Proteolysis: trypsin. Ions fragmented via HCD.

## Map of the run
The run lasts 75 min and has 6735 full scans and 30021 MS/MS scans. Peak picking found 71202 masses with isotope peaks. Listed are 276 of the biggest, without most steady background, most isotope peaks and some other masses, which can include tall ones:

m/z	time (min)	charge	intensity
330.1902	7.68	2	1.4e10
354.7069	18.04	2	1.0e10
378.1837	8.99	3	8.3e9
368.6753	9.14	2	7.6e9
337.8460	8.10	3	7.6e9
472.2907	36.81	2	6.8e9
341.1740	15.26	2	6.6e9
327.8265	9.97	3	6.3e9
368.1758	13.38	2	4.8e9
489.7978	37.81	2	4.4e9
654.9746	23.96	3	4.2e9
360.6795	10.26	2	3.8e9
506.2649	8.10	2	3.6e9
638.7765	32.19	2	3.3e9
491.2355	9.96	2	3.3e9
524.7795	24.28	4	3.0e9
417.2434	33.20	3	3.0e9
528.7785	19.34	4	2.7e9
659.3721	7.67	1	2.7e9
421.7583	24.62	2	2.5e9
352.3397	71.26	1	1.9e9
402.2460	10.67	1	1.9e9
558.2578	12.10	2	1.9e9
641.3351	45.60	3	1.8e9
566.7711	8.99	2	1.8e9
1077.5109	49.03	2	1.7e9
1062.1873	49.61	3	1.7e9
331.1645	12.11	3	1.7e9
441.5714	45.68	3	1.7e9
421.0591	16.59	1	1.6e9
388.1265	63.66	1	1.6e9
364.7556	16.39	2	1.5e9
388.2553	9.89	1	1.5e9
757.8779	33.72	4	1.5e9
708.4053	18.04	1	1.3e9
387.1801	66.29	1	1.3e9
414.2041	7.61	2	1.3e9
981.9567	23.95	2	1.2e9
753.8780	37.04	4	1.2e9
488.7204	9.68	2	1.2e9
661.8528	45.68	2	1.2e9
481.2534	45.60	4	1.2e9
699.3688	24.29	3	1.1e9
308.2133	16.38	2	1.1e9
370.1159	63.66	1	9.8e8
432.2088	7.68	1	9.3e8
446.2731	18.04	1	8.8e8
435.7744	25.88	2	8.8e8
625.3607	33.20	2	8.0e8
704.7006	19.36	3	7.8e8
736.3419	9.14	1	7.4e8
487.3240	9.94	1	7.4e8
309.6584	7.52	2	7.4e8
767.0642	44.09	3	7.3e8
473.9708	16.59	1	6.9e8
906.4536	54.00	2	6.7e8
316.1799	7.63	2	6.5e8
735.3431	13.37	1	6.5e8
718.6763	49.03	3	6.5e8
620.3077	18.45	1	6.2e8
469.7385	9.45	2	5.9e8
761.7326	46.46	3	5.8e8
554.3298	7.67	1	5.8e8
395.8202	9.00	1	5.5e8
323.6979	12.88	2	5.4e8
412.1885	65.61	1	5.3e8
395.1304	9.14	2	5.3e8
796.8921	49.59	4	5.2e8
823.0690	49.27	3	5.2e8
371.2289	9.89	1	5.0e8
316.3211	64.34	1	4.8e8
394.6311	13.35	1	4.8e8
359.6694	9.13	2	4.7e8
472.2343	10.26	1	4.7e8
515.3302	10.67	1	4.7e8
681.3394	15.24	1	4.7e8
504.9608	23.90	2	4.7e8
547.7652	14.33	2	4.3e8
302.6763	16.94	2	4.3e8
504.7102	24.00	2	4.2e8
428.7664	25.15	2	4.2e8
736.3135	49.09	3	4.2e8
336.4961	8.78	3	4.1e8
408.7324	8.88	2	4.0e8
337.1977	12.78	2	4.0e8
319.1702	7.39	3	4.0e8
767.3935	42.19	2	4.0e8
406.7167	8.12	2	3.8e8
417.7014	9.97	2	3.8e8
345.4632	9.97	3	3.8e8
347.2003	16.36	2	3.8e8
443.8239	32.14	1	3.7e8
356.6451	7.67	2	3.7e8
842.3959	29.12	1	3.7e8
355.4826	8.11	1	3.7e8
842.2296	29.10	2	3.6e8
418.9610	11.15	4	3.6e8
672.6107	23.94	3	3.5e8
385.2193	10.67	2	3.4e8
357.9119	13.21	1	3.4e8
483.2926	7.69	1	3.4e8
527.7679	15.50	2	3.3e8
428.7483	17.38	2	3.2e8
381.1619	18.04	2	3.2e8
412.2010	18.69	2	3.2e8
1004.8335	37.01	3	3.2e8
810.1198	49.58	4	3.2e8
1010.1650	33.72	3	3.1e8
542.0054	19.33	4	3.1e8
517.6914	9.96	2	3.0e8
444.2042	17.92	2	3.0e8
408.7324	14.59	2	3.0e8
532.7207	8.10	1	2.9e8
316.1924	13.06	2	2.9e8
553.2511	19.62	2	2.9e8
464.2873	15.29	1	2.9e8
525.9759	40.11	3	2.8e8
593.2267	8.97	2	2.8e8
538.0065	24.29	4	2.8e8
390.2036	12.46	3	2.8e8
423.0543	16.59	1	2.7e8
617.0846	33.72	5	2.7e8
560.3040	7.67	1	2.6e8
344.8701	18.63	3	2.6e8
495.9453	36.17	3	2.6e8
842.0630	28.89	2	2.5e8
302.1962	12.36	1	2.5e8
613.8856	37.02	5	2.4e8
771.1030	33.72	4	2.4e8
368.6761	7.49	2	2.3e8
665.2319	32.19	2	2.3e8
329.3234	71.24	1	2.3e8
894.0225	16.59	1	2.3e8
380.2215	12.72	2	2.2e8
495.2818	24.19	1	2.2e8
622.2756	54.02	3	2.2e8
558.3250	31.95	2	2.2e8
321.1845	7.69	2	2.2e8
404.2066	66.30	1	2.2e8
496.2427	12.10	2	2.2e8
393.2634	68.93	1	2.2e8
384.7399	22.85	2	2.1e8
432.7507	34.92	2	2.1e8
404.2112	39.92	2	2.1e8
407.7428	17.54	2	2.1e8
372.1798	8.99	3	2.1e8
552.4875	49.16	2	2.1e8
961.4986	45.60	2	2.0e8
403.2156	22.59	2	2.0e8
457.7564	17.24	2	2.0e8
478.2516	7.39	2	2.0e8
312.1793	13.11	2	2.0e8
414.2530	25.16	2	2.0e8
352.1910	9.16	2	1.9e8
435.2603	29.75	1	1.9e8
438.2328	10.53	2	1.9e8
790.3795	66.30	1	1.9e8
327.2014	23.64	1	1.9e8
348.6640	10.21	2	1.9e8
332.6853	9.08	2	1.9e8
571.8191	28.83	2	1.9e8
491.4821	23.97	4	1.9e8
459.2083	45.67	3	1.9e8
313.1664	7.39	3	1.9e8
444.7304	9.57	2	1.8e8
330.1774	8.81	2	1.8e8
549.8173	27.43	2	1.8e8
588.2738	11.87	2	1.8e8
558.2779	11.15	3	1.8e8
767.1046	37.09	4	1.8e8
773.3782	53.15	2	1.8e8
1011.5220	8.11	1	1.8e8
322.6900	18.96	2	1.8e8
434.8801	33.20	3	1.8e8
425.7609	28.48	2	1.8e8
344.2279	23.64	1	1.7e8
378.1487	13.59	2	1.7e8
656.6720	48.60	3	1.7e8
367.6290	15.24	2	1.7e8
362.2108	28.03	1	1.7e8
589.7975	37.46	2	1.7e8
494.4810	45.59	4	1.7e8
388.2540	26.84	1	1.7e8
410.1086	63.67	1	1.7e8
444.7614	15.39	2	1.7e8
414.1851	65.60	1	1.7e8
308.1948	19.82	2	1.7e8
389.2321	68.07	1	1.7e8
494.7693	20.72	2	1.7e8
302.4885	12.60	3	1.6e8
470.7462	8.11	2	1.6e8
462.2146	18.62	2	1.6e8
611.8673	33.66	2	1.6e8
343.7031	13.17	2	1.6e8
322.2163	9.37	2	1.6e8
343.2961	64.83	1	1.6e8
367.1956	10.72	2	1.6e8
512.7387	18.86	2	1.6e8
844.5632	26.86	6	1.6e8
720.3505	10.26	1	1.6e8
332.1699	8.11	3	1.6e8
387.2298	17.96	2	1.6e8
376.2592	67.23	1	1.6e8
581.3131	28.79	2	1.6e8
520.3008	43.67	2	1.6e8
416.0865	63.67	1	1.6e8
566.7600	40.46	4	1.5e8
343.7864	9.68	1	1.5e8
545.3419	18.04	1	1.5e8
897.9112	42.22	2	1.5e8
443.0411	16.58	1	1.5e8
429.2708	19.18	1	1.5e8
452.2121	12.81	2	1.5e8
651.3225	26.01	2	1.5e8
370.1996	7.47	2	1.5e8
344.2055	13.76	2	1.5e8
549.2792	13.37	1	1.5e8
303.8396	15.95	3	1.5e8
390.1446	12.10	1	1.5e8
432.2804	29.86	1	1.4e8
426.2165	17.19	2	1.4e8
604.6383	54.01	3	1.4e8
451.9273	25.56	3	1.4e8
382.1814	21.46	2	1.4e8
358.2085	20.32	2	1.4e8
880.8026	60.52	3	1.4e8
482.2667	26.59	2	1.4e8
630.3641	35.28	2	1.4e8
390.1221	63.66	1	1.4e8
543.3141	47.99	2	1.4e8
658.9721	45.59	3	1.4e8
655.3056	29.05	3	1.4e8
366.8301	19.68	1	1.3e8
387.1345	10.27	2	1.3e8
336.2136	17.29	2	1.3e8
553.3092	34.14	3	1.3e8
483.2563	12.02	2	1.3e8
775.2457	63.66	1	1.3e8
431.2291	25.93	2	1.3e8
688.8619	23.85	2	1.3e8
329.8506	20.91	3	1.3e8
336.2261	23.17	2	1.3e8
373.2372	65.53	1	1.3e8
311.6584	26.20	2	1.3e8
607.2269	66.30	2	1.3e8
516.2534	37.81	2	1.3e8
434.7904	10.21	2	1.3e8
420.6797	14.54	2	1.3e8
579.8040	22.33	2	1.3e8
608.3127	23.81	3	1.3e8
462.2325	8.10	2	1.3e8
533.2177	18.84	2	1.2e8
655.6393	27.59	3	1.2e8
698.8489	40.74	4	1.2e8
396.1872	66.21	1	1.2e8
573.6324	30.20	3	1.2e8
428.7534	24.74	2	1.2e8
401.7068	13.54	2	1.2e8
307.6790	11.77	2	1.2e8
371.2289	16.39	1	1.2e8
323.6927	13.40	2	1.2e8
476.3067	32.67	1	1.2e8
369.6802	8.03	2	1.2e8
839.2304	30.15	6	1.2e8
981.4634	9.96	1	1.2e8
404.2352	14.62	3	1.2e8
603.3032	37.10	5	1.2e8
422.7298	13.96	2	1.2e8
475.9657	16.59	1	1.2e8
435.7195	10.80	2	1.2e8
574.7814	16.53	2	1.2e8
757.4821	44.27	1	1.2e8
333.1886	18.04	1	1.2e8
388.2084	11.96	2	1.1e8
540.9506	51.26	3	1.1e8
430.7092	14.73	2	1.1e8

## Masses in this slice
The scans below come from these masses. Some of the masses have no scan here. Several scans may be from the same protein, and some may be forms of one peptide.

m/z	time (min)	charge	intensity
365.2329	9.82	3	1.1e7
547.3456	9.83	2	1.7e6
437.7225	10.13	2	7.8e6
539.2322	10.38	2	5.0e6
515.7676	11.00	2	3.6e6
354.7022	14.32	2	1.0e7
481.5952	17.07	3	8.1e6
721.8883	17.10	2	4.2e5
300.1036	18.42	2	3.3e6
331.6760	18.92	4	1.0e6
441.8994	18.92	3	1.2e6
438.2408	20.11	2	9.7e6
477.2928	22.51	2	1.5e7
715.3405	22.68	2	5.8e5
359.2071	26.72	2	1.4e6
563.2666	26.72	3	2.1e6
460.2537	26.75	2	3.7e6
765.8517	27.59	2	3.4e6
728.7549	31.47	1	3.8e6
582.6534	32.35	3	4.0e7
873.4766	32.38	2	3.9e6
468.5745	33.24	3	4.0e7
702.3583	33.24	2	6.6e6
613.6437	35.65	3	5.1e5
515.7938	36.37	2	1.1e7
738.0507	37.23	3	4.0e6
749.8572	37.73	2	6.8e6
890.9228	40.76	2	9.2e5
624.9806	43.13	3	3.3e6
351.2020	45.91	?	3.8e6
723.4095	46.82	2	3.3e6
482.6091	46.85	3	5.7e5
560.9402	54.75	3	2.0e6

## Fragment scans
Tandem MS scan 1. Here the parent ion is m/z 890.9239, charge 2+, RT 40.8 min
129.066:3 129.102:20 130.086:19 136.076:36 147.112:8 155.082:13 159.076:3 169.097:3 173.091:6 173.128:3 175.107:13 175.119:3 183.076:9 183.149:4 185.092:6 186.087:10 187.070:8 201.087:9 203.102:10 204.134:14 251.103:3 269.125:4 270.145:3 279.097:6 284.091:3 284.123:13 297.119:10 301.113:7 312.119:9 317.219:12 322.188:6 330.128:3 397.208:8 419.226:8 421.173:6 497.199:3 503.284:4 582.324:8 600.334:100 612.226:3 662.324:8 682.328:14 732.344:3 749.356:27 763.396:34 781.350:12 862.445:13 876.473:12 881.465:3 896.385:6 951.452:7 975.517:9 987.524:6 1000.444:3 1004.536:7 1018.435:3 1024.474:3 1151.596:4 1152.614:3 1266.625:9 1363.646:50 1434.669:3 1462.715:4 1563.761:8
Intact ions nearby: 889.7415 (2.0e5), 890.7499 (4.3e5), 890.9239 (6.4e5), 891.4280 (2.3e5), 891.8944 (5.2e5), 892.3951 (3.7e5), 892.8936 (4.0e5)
Sequence: EAEGQDFQLYPGELGK [0.99]
Fragment matches: 600.334 is y6, 136.076 is immonium Y, 763.396 is y7, 129.102 is y1-H2O, 130.086 is y1-NH3, 204.134 is y2, 284.123 is int. PGE, 155.082 is int. PG, 876.473 is y8, 317.219 is y3, 186.087 is int. GQ, 201.087 is b2, 312.119 is b3-H2O, 1266.625 is y11, 183.076 is b2-H2O, 397.208 is int. PGEL, 1563.761 is y14-NH3, 147.112 is y1, 582.324 is y6-H2O, 187.070 is int. EG, 1004.536 is y9, 301.113 is int. GQD, 173.091 is a2, 987.524 is y9-NH3, 1151.596 is y10, 503.284 is y5, 497.199 is b5-H2O, 159.076 is int. EG-CO, 1434.669 is y13-NH3, 330.128 is b3, 1000.444 is b9-H2O, 612.226 is b6-H2O, 1018.435 is b9

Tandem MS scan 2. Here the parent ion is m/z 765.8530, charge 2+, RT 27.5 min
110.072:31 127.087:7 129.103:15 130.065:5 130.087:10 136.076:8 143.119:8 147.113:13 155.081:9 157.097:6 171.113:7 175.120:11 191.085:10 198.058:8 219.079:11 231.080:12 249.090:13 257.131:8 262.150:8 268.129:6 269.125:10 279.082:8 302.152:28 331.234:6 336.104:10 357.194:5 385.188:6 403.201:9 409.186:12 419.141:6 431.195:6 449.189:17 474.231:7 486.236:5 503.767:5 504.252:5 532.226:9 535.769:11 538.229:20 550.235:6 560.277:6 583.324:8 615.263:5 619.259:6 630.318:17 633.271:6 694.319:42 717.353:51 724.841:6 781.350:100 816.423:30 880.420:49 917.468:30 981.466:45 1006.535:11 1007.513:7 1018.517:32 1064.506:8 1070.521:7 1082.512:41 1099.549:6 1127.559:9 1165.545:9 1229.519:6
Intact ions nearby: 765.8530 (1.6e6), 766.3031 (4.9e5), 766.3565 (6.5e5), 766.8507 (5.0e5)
Sequence: LGMM[+15.9949]TTVSGVEM[+15.9949]SR [0.99]
Fragment matches: 781.350 is y7, 717.353 is y7-CH4SO, 880.420 is y8, 981.466 is y9, 694.319 is y6, 1082.512 is y10, 1018.517 is y10-CH4SO, 917.468 is y9-CH4SO, 816.423 is y8-CH4SO, 302.152 is b3, 538.229 is y4, 449.189 is b4, 630.318 is y6-CH4SO, 129.103 is int. GV-CO, 249.090 is int. M[+15.9949]T, 231.080 is int. M[+15.9949]T-H2O, 409.186 is y3, 175.120 is y1, 336.104 is int. GMM[+15.9949], 1165.545 is y11-CH4SO, 532.226 is b5-H2O, 262.150 is y2, 279.082 is int. MM[+15.9949], 143.119 is a2, 1064.506 is y10-H2O, 171.113 is b2, 474.231 is y4-CH4SO, 385.188 is b4-CH4SO, 157.097 is int. GV, 550.235 is b5, 633.271 is b6-H2O, 486.236 is b5-CH4SO

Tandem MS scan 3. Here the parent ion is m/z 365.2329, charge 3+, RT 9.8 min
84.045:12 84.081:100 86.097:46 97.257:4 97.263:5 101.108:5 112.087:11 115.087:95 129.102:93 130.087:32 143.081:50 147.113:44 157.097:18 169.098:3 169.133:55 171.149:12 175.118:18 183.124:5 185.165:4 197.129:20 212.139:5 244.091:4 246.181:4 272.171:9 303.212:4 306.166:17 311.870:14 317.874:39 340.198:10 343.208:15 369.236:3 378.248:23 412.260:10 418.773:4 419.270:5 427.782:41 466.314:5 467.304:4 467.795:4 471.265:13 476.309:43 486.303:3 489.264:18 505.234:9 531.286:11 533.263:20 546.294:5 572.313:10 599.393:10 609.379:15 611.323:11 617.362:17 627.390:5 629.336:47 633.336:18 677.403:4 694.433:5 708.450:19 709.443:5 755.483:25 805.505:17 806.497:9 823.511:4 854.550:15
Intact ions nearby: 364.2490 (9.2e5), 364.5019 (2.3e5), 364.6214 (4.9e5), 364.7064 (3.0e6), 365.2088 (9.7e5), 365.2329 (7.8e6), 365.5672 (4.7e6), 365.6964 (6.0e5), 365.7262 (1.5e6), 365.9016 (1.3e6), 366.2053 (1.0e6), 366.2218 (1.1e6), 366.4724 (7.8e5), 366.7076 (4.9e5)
Sequence: AAPVIRPNKK [0.98]
Fragment matches: 84.081 is immonium K-NH3, 115.087 is a2, 129.102 is y1-H2O, 143.081 is b2, 86.097 is immonium L/I, 147.113 is y1, 476.309 is y8^2, 427.782 is y7^2, 317.874 is y8^3, 130.087 is y1-NH3, 755.483 is y6, 378.248 is y6^2, 854.550 is y7, 112.087 is immonium R-NH3, 340.198 is int. PNK, 419.270 is y7-NH3^2, 212.139 is a3, 101.108 is immonium K, 466.314 is int. PVIR, 467.795 is y8-NH3^2, 486.303 is y4

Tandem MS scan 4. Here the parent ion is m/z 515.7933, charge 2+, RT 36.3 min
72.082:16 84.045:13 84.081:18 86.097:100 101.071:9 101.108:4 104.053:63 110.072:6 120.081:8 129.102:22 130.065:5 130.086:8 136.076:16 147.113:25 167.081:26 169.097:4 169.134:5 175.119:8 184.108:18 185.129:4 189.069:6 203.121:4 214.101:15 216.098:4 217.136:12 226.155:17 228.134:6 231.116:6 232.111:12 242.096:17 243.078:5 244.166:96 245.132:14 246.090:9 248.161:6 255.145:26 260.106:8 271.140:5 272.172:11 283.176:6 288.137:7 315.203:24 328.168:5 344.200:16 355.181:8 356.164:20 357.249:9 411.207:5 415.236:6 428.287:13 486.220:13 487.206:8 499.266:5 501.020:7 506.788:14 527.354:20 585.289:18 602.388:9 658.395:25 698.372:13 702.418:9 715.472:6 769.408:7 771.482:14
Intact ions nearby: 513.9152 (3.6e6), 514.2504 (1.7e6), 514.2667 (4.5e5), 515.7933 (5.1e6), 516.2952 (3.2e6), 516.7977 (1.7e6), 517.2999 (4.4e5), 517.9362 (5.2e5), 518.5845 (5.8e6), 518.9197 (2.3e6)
Sequence: QMIMVLAPK [0.99]
Fragment matches: 86.097 is immonium L/I, 244.166 is y2, 104.053 is immonium M, 658.395 is y6, 147.113 is y1, 315.203 is y3, 129.102 is y1-H2O, 356.164 is b3-NH3, 527.354 is y5, 585.289 is b5-H2O, 84.081 is immonium K-NH3, 242.096 is b2-H2O, 226.155 is y2-H2O, 72.082 is immonium V, 344.200 is int. IMV, 771.482 is y7, 506.788 is parent-H2O^2, 245.132 is int. MI, 698.372 is b6-H2O, 486.220 is b4-H2O, 428.287 is y4, 84.045 is immonium Q-NH3, 217.136 is int. MI-CO, 232.111 is a2, 101.071 is a1, 355.181 is b3-H2O, 130.086 is y1-NH3, 260.106 is b2, 487.206 is b4-NH3, 769.408 is b7-H2O, 231.116 is int. MV, 415.236 is int. MVLA, 243.078 is b2-NH3, 203.121 is int. MV-CO, 101.108 is immonium K, 185.129 is int. LA, 169.097 is int. AP

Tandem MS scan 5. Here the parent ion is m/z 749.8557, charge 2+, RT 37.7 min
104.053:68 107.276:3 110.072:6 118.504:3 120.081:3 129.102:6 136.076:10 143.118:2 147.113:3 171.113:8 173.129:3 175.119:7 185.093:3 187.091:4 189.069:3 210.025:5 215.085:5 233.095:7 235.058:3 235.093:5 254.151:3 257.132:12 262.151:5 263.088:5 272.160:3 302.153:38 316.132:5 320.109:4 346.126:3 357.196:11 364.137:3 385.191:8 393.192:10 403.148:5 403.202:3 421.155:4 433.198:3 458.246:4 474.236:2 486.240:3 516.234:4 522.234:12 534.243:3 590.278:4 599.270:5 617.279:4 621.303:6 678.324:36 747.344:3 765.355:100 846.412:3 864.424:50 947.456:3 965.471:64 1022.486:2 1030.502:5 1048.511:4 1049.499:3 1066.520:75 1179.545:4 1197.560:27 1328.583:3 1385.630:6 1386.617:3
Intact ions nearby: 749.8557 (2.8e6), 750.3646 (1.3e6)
Against scan 2, the neutral mass is about 31.99 Da lighter. Recurring here: that scan's b2, b3, y1 and y2.
Sequence: LGMMTTVSGVEMSR [0.99]
Fragment matches: 765.355 is y7, 1066.520 is y10, 104.053 is immonium M, 965.471 is y9, 864.424 is y8, 302.153 is b3, 678.324 is y6, 1197.560 is y11, 522.234 is y4, 393.192 is y3, 171.113 is b2, 175.119 is y1, 233.095 is int. MT, 621.303 is y5, 1385.630 is y13, 263.088 is int. MM, 262.151 is y2, 235.093 is int. MM-CO, 215.085 is int. MT-H2O, 421.155 is int. GMMT, 617.279 is b6-H2O, 1179.545 is y11-H2O, 1048.511 is y10-H2O, 590.278 is y11-H2O^2, 516.234 is b5-H2O, 320.109 is int. GMM, 189.069 is int. GM, 846.412 is y8-H2O, 346.126 is int. MMT-H2O, 747.344 is y7-H2O, 1049.499 is y10-NH3, 364.137 is int. MMT, 947.456 is y9-H2O, 534.243 is b5, 433.198 is b4, 474.236 is y9-H2O^2, 143.118 is a2

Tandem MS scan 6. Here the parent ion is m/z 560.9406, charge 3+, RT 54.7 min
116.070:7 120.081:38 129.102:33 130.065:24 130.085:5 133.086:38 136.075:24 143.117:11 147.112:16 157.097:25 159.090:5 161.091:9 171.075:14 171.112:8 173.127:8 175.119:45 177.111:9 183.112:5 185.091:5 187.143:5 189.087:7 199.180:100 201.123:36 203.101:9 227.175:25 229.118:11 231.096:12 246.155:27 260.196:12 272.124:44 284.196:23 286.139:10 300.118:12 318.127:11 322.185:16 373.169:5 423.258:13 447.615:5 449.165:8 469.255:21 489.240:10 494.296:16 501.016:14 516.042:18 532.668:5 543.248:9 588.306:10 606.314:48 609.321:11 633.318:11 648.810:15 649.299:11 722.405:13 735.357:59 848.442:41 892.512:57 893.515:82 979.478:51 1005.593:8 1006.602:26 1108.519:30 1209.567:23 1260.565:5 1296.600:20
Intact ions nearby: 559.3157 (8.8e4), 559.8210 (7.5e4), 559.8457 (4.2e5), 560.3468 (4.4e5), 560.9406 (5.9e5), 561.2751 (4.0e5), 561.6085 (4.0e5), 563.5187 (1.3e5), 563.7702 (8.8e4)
Sequence: unassigned

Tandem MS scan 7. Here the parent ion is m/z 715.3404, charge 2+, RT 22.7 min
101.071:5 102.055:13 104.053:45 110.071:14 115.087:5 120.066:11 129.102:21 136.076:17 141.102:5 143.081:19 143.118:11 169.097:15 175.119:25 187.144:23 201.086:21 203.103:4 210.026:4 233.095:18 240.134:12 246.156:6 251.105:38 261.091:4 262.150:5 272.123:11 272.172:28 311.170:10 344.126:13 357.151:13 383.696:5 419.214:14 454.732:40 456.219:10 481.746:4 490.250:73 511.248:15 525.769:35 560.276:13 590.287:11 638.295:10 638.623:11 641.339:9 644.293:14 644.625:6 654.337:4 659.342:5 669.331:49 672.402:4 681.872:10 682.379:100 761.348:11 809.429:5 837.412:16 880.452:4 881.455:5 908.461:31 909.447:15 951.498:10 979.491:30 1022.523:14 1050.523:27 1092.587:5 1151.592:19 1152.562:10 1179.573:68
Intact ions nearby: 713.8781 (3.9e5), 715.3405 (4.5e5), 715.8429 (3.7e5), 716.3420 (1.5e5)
Sequence: GRAPTGEPAAAAEMT [0.99]
Fragment matches: 490.250 is b11^2, 1179.573 is b13, 669.331 is b7, 104.053 is immonium M, 454.732 is b10^2, 251.105 is y2, 525.769 is b12^2, 908.461 is b10, 979.491 is b11, 1050.523 is b12, 201.086 is int. AE, 143.081 is int. AA, 233.095 is y2-H2O, 837.412 is b9, 169.097 is int. AP, 511.248 is int. PAAAAE, 419.214 is b9^2, 102.055 is y1-H2O, 240.134 is int. PAA, 120.066 is y1, 590.287 is b13^2, 272.123 is int. AAE, 761.348 is y8, 951.498 is a11, 311.170 is int. PAAA, 641.339 is a7, 115.087 is int. AA-CO, 809.429 is a9, 141.102 is int. AP-CO, 383.696 is b8^2, 261.091 is int. EM

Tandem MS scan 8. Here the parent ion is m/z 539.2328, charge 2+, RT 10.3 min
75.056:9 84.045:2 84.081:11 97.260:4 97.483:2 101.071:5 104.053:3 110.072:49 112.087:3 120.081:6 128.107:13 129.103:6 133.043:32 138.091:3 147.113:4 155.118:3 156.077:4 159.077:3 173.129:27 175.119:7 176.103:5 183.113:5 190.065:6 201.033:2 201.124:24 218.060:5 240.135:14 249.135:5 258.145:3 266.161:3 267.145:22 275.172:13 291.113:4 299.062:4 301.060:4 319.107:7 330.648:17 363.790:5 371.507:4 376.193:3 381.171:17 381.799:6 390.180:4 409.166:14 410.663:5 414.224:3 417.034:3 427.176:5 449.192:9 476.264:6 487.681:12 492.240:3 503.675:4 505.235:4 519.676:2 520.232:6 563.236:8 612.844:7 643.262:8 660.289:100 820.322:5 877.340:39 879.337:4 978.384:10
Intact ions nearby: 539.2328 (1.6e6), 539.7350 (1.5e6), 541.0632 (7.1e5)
Sequence: VTGC[+57.0215]PNGC[+57.0215]GR [0.99]
Fragment matches: 660.289 is y6, 877.340 is y8, 133.043 is immonium C(cam), 173.129 is a2, 201.124 is b2, 330.648 is y6^2, 240.135 is b3-H2O, 978.384 is y9, 449.192 is y4, 563.236 is y5, 643.262 is y6-NH3, 175.119 is y1, 319.107 is int. TGC[+57.0215], 190.065 is int. GC[+57.0215]-CO, 218.060 is int. GC[+57.0215], 183.113 is b2-H2O, 820.322 is y7, 410.663 is y7^2, 258.145 is b3, 112.087 is immonium R-NH3, 159.077 is int. TG

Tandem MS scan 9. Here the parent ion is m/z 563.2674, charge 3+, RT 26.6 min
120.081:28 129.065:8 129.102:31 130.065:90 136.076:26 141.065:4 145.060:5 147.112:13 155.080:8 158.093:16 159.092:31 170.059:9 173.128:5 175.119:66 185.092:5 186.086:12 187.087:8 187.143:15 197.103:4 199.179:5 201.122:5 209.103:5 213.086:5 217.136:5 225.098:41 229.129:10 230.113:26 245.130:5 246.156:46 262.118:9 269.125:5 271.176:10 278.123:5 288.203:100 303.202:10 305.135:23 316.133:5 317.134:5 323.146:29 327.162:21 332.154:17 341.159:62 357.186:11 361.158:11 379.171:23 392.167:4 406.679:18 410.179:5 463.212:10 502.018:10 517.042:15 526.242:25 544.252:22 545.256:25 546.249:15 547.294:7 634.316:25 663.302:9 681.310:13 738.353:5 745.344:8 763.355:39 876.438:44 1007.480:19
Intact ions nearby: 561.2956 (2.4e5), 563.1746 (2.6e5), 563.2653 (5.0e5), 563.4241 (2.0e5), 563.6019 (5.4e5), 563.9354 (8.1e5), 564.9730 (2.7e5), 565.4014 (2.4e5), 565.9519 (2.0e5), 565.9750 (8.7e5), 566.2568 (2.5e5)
Sequence: HSFATHMLESSGDLR [0.99]
Fragment matches: 288.203 is y2, 175.119 is y1, 341.159 is b6^2, 876.438 is y8, 225.098 is b2, 763.355 is y7, 120.081 is immonium F, 526.242 is b5-H2O, 634.316 is y6, 544.252 is b5, 1007.480 is y9, 406.679 is b7^2, 332.154 is b6-H2O^2, 158.093 is y1-NH3, 681.310 is b6, 271.176 is y2-NH3, 663.302 is b6-H2O, 745.344 is y7-H2O, 145.060 is int. SG, 217.136 is int. ML-CO, 245.130 is int. ML, 197.103 is a2

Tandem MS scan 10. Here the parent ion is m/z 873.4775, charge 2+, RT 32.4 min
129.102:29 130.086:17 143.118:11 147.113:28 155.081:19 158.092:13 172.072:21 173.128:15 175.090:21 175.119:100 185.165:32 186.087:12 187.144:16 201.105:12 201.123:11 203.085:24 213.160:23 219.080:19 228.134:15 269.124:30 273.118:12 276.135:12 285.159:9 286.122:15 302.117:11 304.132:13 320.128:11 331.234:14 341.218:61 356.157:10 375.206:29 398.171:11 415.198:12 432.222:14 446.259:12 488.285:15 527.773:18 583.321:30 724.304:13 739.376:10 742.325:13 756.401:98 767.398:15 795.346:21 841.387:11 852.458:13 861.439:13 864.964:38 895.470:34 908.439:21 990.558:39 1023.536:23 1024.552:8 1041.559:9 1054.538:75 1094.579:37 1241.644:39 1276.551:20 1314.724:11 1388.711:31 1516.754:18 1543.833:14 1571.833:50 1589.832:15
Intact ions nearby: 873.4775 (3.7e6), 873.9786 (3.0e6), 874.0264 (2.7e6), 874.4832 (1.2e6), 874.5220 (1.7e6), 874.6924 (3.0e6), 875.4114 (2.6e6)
Sequence: IVQFFAQRPQVQER [0.90]
Fragment matches: 175.119 is y1, 756.401 is y6, 341.218 is b3, 1571.833 is b13, 990.558 is b8, 1241.644 is y10-NH3, 864.964 is parent-NH3^2, 1094.579 is y9-NH3, 895.470 is y7-NH3, 185.165 is a2, 1388.711 is y11-NH3, 213.160 is b2, 1023.536 is y8-NH3, 1516.754 is y12-NH3, 488.285 is b4, 767.398 is y12^2, 228.134 is int. VQ, 1543.833 is a13, 432.222 is y3, 158.092 is y1-NH3, 415.198 is y3-NH3, 276.135 is int. QF, 1314.724 is b11, 739.376 is y6-NH3

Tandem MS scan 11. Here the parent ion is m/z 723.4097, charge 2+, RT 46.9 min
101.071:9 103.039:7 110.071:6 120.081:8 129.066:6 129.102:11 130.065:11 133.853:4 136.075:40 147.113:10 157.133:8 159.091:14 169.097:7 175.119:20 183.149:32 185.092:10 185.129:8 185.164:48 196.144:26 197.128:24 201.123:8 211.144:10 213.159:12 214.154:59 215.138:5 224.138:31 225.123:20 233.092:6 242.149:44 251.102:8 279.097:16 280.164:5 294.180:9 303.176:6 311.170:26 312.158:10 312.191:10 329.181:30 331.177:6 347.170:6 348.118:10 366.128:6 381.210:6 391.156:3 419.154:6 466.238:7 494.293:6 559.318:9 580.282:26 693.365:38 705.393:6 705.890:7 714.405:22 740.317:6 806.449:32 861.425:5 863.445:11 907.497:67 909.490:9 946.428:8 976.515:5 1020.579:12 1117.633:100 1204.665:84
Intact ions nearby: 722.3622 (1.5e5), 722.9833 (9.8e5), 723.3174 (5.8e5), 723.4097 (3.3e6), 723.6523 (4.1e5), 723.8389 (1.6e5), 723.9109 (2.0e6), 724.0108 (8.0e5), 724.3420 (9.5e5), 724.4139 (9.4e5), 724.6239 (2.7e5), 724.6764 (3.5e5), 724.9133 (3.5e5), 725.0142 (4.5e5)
Sequence: QLSPITLLNYQR [0.99]
Fragment matches: 1117.633 is y9, 1204.665 is y10, 907.497 is y7, 214.154 is a2, 242.149 is b2, 136.075 is immonium Y, 693.365 is y5, 806.449 is y6, 183.149 is int. PI-CO, 224.138 is b2-H2O, 329.181 is b3, 580.282 is y4, 311.170 is b3-H2O, 197.128 is int. IT-H2O, 714.405 is parent-H2O^2, 225.123 is b2-NH3, 175.119 is y1, 1020.579 is y8, 211.144 is int. PI, 312.191 is int. PIT, 312.158 is b3-NH3, 185.092 is int. SP, 559.318 is y9^2, 101.071 is a1, 294.180 is int. PIT-H2O, 201.123 is int. LS, 466.238 is y3, 303.176 is y2, 215.138 is int. IT

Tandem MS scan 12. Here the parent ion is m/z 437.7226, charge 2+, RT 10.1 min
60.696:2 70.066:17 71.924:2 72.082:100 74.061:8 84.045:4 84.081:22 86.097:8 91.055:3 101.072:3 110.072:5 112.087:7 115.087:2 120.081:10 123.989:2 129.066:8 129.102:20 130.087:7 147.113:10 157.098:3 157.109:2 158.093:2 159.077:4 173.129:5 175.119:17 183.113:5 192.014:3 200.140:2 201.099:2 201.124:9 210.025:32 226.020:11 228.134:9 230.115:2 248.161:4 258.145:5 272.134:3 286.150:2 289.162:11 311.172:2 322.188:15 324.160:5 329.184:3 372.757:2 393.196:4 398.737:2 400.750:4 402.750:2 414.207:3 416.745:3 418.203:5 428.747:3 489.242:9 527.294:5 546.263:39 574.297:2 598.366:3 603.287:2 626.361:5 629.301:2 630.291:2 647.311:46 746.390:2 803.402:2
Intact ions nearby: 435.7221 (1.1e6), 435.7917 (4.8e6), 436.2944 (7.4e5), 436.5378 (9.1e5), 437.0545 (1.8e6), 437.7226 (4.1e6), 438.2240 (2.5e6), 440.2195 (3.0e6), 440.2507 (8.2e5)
Sequence: AGVTGAENR [0.99]
Fragment matches: 72.082 is immonium V, 647.311 is y6, 546.263 is y5, 129.102 is int. GV-CO, 175.119 is y1, 289.162 is y2, 489.242 is y4, 201.124 is int. VT, 228.134 is b3, 74.061 is immonium T, 129.066 is b2, 112.087 is immonium R-NH3, 173.129 is int. VT-CO, 258.145 is int. GVT, 183.113 is int. VT-H2O, 324.160 is y6^2, 418.203 is y3, 393.196 is y8-H2O^2, 159.077 is int. TG, 84.045 is immonium E-H2O, 272.134 is y2-NH3, 101.072 is a2, 157.098 is int. GV, 329.184 is b4, 803.402 is y8, 158.093 is y1-NH3, 630.291 is y6-NH3, 629.301 is y6-H2O, 157.109 is y1-H2O, 200.140 is a3, 230.115 is int. TGA, 311.172 is b4-H2O

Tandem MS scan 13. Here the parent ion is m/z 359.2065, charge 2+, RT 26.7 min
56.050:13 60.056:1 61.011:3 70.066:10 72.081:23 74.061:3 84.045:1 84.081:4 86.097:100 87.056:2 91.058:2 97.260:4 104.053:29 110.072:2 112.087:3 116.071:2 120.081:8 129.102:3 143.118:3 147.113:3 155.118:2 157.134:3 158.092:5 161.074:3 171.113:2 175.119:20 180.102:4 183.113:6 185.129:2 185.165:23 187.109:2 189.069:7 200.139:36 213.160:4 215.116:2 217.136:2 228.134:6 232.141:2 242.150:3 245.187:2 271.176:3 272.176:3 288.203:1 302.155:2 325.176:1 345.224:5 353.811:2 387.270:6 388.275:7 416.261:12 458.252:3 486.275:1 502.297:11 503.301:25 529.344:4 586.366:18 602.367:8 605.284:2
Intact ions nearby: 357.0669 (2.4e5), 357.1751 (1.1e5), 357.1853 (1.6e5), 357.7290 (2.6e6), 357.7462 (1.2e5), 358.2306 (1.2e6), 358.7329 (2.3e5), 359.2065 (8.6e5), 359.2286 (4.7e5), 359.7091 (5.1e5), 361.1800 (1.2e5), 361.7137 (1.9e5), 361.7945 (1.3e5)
Sequence: MGLALGR [0.99]
Fragment matches: 86.097 is immonium L/I, 104.053 is immonium M, 175.119 is y1, 586.366 is y6, 416.261 is y4, 189.069 is b2, 345.224 is y3, 158.092 is y1-NH3, 529.344 is y5, 157.134 is int. LA-CO, 112.087 is immonium R-NH3, 143.118 is int. GL-CO, 242.150 is int. GLA, 161.074 is a2, 232.141 is y2, 185.129 is int. LA, 171.113 is int. GL, 215.116 is y2-NH3, 302.155 is b3, 486.275 is b5

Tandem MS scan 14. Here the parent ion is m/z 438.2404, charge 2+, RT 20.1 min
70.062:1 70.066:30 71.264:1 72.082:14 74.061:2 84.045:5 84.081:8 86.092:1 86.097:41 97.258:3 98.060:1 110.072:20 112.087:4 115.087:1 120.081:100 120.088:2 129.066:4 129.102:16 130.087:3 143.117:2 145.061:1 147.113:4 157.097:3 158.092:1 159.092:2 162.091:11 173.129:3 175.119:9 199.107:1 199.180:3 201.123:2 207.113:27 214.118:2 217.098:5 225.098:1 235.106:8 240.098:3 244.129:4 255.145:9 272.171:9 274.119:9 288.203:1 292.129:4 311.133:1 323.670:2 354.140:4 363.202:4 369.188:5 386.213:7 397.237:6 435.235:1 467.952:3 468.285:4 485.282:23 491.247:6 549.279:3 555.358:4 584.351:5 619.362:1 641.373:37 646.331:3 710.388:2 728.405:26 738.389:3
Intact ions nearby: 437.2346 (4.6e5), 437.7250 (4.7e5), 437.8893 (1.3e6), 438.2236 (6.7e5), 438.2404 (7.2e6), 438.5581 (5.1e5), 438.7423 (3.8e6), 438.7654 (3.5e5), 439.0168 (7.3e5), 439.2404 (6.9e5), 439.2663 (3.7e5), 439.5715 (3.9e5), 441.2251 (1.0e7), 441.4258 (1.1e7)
Sequence: FSGVVNPR [0.99]
Fragment matches: 120.081 is immonium F, 641.373 is y6, 70.066 is immonium P, 207.113 is a2, 728.405 is y7, 485.282 is y4, 129.102 is int. GV-CO, 72.082 is immonium V, 255.145 is y2-NH3, 272.171 is y2, 175.119 is y1, 274.119 is b3-H2O, 235.106 is b2, 386.213 is y3, 584.351 is y5, 369.188 is y3-NH3, 217.098 is b2-H2O, 244.129 is int. SGV, 112.087 is immonium R-NH3, 292.129 is b3, 157.097 is int. GV, 214.118 is int. VN, 710.388 is y7-H2O, 158.092 is y1-NH3, 145.061 is int. SG

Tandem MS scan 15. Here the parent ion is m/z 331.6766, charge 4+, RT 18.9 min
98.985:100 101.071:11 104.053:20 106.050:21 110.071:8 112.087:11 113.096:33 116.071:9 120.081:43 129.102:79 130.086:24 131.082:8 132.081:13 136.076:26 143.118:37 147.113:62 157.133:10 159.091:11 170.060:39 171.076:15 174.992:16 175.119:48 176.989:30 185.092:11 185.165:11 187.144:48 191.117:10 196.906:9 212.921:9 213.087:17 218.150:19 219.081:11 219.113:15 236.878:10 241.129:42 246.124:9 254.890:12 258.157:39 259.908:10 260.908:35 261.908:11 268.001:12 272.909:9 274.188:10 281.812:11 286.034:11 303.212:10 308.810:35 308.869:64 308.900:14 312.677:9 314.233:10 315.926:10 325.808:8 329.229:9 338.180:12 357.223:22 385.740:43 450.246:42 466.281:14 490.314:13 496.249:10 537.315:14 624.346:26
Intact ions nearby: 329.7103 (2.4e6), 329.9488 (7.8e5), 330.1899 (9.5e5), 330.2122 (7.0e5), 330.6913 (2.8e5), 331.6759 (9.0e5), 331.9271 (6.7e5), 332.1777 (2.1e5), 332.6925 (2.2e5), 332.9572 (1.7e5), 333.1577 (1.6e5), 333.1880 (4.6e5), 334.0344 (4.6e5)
Sequence: TRVPDMSAYRK [0.99]
Fragment matches: 129.102 is y1-H2O, 147.113 is y1, 241.129 is b2-NH3, 258.157 is b2, 136.076 is immonium Y, 624.346 is y5, 130.086 is y1-NH3, 357.223 is b3, 104.053 is immonium M, 537.315 is y4, 466.281 is y3, 112.087 is immonium R-NH3, 303.212 is y2, 329.229 is a3, 312.677 is y5^2

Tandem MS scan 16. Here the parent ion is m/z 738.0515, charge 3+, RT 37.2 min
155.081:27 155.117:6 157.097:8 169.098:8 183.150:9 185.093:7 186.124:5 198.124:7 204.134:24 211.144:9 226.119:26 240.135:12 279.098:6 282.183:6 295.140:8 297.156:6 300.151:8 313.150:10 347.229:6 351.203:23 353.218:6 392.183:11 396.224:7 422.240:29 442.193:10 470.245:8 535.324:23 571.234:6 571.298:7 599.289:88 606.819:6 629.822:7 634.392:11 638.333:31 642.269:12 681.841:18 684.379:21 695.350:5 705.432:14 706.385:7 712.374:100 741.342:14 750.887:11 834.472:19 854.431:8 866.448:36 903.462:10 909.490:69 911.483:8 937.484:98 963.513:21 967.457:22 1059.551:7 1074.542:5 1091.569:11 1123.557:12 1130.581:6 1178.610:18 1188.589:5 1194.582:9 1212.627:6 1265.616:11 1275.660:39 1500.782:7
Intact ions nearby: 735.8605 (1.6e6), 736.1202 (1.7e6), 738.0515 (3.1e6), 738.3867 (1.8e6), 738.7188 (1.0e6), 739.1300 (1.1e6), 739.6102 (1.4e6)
Sequence: RQANELPGAPSQEEAVIAFGK [0.99]
Fragment matches: 712.374 is b6, 937.484 is b9, 599.289 is b5, 909.490 is a9, 1275.660 is y12, 866.448 is b8, 638.333 is y12^2, 422.240 is y4, 155.081 is int. PG, 226.119 is int. PGA, 204.134 is y2, 535.324 is y5, 351.203 is y3, 684.379 is a6, 963.513 is y9, 834.472 is y8, 1178.610 is y11, 705.432 is y7, 642.269 is int. PSQEEA, 1091.569 is y10, 750.887 is y15^2, 634.392 is y6, 442.193 is int. PSQE, 313.150 is int. PSQ, 183.150 is int. LP-CO, 211.144 is int. LP, 157.097 is int. PS-CO, 169.098 is int. AP, 295.140 is int. PSQ-H2O, 470.245 is b4, 300.151 is b5^2, 571.298 is a5, 185.093 is int. PS, 1500.782 is y15, 629.822 is y12-NH3^2, 571.234 is int. PSQEE, 353.218 is y7^2, 1074.542 is y10-NH3, 695.350 is b6-NH3, 186.124 is y2-H2O

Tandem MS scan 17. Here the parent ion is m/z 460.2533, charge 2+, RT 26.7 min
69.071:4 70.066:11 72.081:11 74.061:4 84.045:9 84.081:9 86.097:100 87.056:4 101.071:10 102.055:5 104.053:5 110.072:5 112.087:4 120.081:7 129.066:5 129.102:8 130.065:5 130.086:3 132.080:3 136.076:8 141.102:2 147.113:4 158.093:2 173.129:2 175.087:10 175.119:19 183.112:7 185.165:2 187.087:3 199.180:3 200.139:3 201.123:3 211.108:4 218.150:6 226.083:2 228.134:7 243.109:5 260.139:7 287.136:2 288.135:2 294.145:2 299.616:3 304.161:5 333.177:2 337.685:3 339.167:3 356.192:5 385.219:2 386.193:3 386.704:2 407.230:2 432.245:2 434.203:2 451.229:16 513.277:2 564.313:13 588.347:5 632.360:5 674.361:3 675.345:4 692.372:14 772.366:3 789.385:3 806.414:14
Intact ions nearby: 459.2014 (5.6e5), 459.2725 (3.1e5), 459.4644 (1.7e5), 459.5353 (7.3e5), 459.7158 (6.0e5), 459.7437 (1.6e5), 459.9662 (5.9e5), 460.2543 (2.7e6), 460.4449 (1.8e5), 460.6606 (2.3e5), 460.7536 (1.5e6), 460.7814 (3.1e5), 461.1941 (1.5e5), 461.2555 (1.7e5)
Sequence: INQLFER [0.99]
Fragment matches: 86.097 is immonium L/I, 175.119 is y1, 451.229 is y3, 806.414 is y6, 692.372 is y5, 564.313 is y4, 101.071 is immonium Q, 84.045 is immonium E-H2O, 228.134 is b2, 120.081 is immonium F, 304.161 is y2, 102.055 is immonium E, 243.109 is int. NQ, 356.192 is b3, 211.108 is b2-NH3, 675.345 is y5-NH3, 87.056 is immonium N, 112.087 is immonium R-NH3, 789.385 is y6-NH3, 339.167 is b3-NH3, 674.361 is y5-H2O, 337.685 is y5-H2O^2, 200.139 is a2, 434.203 is y3-NH3, 287.136 is y2-NH3, 158.093 is y1-NH3

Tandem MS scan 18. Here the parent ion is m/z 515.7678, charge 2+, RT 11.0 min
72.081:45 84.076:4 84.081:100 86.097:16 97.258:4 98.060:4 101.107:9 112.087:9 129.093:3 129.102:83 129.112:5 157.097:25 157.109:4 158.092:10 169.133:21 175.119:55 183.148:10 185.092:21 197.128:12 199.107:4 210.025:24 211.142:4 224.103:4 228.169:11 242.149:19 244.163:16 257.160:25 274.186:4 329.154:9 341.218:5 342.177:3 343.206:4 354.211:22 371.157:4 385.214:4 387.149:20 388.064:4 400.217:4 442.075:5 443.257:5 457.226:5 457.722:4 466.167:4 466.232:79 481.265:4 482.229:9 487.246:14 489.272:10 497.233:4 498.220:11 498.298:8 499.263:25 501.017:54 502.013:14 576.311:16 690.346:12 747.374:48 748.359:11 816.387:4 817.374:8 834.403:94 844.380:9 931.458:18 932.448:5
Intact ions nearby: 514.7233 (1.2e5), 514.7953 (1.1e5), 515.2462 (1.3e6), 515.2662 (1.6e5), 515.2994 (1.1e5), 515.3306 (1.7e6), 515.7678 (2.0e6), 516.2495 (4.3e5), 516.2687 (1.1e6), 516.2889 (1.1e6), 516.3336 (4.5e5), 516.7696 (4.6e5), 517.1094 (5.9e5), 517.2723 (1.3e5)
Sequence: VPSGNSSQVR [0.99]
Fragment matches: 834.403 is y8, 466.232 is y9^2, 175.119 is y1, 747.374 is y7, 72.081 is immonium V, 157.097 is int. PS-CO, 257.160 is y2-NH3, 185.092 is int. PS, 169.133 is a2, 931.458 is y9, 576.311 is y5, 197.128 is b2, 690.346 is y6, 489.272 is y4, 158.092 is y1-NH3, 112.087 is immonium R-NH3, 817.374 is y8-NH3, 457.226 is y9-H2O^2, 129.112 is immonium R, 274.186 is y2, 816.387 is y8-H2O, 457.722 is y9-NH3^2, 157.109 is y1-H2O, 385.214 is y3-NH3

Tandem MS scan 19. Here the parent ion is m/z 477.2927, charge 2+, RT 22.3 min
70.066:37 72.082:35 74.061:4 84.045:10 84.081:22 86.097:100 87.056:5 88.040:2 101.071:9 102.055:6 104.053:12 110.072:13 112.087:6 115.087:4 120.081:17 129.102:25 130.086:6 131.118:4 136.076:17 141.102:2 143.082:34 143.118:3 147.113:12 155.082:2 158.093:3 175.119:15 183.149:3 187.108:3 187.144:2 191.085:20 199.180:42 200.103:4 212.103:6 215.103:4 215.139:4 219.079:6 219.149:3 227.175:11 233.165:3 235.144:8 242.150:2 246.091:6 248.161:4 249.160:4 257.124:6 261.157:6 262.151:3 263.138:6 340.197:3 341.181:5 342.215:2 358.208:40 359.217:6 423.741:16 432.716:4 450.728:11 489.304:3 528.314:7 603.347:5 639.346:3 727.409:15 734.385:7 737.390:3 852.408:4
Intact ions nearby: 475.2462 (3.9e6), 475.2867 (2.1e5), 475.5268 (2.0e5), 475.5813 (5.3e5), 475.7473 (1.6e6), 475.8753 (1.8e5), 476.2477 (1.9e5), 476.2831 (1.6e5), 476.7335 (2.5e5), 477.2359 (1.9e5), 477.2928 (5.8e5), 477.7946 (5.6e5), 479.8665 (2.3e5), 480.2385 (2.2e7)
Sequence: LIAQGLPNK [0.99]
Fragment matches: 86.097 is immonium L/I, 199.180 is a2, 358.208 is y3, 70.066 is immonium P, 129.102 is y1-H2O, 84.081 is immonium K-NH3, 727.409 is y7, 147.113 is y1, 227.175 is b2, 84.045 is immonium Q-NH3, 101.071 is immonium Q, 528.314 is y5, 257.124 is int. AQG, 130.086 is y1-NH3, 212.103 is int. PN, 261.157 is y2, 341.181 is y3-NH3, 87.056 is immonium N, 200.103 is int. AQ, 639.346 is y6-NH3, 340.197 is y3-H2O

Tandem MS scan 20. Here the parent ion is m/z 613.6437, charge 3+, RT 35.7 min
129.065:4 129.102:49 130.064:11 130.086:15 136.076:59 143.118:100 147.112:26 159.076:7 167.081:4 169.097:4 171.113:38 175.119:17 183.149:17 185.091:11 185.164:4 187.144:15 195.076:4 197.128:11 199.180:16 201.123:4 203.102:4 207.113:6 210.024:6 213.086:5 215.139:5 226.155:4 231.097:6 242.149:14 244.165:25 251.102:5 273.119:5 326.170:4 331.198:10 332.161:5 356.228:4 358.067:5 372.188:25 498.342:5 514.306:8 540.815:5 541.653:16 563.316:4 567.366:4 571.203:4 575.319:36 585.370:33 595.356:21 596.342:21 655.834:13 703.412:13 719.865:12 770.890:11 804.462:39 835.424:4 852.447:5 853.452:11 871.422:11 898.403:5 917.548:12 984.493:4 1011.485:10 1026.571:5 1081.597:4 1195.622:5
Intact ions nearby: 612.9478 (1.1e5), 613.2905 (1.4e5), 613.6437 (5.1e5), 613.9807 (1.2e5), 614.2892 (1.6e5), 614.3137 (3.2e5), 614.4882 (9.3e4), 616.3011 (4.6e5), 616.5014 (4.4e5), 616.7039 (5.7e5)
Sequence: not identified

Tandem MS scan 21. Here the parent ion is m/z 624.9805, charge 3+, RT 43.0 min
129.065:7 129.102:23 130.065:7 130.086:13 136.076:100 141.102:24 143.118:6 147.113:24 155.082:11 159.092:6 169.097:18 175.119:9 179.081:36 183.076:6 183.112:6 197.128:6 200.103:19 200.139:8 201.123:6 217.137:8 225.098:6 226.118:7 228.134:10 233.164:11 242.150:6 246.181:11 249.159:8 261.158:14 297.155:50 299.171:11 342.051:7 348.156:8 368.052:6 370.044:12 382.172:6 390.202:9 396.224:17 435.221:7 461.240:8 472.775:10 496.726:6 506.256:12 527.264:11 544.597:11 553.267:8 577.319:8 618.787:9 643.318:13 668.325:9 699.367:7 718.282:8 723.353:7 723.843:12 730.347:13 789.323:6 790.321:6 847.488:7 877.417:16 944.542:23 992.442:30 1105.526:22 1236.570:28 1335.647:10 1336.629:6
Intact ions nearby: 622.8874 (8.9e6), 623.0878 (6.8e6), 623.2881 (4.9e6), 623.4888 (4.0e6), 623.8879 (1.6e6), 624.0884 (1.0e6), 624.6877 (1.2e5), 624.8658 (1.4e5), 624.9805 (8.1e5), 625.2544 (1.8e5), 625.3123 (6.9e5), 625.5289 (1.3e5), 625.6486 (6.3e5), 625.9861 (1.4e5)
Sequence: AGLAPQVMIDFSHANSSK [0.99]
Fragment matches: 297.155 is int. APQ, 992.442 is y9, 1236.570 is y11, 147.113 is y1, 129.102 is y1-H2O, 1105.526 is y10, 396.224 is int. APQV, 877.417 is y8, 730.347 is y7, 643.318 is y6, 130.086 is y1-NH3, 506.256 is y5, 723.843 is y13-NH3^2, 544.597 is y15^3, 1335.647 is y12, 618.787 is y11^2, 668.325 is y12^2, 553.267 is y10^2, 129.065 is b2, 435.221 is y4, 242.150 is b3, 496.726 is y9^2

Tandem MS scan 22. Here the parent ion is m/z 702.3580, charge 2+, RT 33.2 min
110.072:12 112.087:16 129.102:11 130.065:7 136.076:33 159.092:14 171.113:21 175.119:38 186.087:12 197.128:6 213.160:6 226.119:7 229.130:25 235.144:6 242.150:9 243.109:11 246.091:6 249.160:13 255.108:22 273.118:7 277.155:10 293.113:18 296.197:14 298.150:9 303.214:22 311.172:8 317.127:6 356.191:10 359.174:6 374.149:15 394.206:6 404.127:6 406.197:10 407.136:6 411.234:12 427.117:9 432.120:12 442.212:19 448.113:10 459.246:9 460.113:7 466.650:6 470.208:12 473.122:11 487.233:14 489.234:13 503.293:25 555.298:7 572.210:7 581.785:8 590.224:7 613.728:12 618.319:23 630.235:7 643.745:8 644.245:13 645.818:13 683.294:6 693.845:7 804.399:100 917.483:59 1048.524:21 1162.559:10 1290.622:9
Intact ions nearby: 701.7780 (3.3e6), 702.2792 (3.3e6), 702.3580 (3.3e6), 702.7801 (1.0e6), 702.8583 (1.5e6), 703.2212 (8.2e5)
Sequence: IGANMIWDAEKR [0.99]
Fragment matches: 804.399 is y6, 917.483 is y7, 175.119 is y1, 503.293 is y4, 618.319 is y5, 303.214 is y2, 171.113 is b2, 1048.524 is y8, 112.087 is immonium R-NH3, 374.149 is int. GANM, 159.092 is immonium W, 487.233 is b5, 645.818 is y11^2, 470.208 is b5-NH3, 186.087 is int. AN, 243.109 is int. GAN, 1162.559 is y9, 356.191 is b4, 459.246 is y7^2, 1290.622 is y11, 242.150 is b3, 581.785 is y9^2, 693.845 is parent-NH3^2, 246.091 is int. NM, 317.127 is int. ANM, 359.174 is int. NMI

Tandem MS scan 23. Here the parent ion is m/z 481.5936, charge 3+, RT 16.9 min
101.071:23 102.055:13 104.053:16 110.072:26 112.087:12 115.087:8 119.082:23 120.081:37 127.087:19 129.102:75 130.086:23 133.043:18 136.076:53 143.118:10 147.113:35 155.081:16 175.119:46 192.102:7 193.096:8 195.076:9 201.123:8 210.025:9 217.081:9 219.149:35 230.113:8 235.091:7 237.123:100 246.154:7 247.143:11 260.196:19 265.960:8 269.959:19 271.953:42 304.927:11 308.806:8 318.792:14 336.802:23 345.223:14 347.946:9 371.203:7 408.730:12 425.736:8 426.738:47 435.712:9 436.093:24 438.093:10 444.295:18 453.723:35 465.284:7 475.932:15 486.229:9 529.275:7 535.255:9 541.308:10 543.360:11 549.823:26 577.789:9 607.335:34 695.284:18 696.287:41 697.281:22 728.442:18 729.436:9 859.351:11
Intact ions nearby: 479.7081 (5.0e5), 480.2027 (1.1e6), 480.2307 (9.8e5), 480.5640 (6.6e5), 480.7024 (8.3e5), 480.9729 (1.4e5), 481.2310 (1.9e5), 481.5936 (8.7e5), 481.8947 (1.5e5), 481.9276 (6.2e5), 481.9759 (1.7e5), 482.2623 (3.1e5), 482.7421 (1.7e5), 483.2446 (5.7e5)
Sequence: TQDVRN[+0.9840]GQVVVAR [0.90]
Fragment matches: 175.119 is y1, 607.335 is y11^2, 549.823 is y10^2, 101.071 is immonium Q, 444.295 is y4, 728.442 is y7, 345.223 is y3, 112.087 is immonium R-NH3, 543.360 is y5, 541.308 is y10-NH3^2, 230.113 is b2, 246.154 is y2

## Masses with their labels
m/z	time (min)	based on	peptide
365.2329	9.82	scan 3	AAPVIRPNKK
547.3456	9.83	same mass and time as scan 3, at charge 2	AAPVIRPNKK
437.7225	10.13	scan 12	AGVTGAENR
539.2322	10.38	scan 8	VTGC[+57.0215]PNGC[+57.0215]GR
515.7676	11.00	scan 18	VPSGNSSQVR
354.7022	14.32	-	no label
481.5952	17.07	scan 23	TQDVRN[+0.9840]GQVVVAR
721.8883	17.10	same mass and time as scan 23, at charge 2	TQDVRN[+0.9840]GQVVVAR
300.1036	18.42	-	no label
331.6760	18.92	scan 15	TRVPDMSAYRK
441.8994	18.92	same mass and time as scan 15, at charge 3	TRVPDMSAYRK
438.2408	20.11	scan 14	FSGVVNPR
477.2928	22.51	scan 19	LIAQGLPNK
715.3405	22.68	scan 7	GRAPTGEPAAAAEMT
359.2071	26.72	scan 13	MGLALGR
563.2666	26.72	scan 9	HSFATHMLESSGDLR
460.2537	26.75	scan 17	INQLFER
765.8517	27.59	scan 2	LGMM[+15.9949]TTVSGVEM[+15.9949]SR
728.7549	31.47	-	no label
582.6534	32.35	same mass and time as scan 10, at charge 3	IVQFFAQRPQVQER
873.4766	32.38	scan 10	IVQFFAQRPQVQER
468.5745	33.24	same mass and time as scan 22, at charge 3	IGANMIWDAEKR
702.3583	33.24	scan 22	IGANMIWDAEKR
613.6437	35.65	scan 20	no label
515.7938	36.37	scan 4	QMIMVLAPK
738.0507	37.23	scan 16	RQANELPGAPSQEEAVIAFGK
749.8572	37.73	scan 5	LGMMTTVSGVEMSR
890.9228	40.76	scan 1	EAEGQDFQLYPGELGK
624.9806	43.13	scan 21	AGLAPQVMIDFSHANSSK
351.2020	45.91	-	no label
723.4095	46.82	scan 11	QLSPITLLNYQR
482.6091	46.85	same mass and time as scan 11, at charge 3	QLSPITLLNYQR
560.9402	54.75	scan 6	no label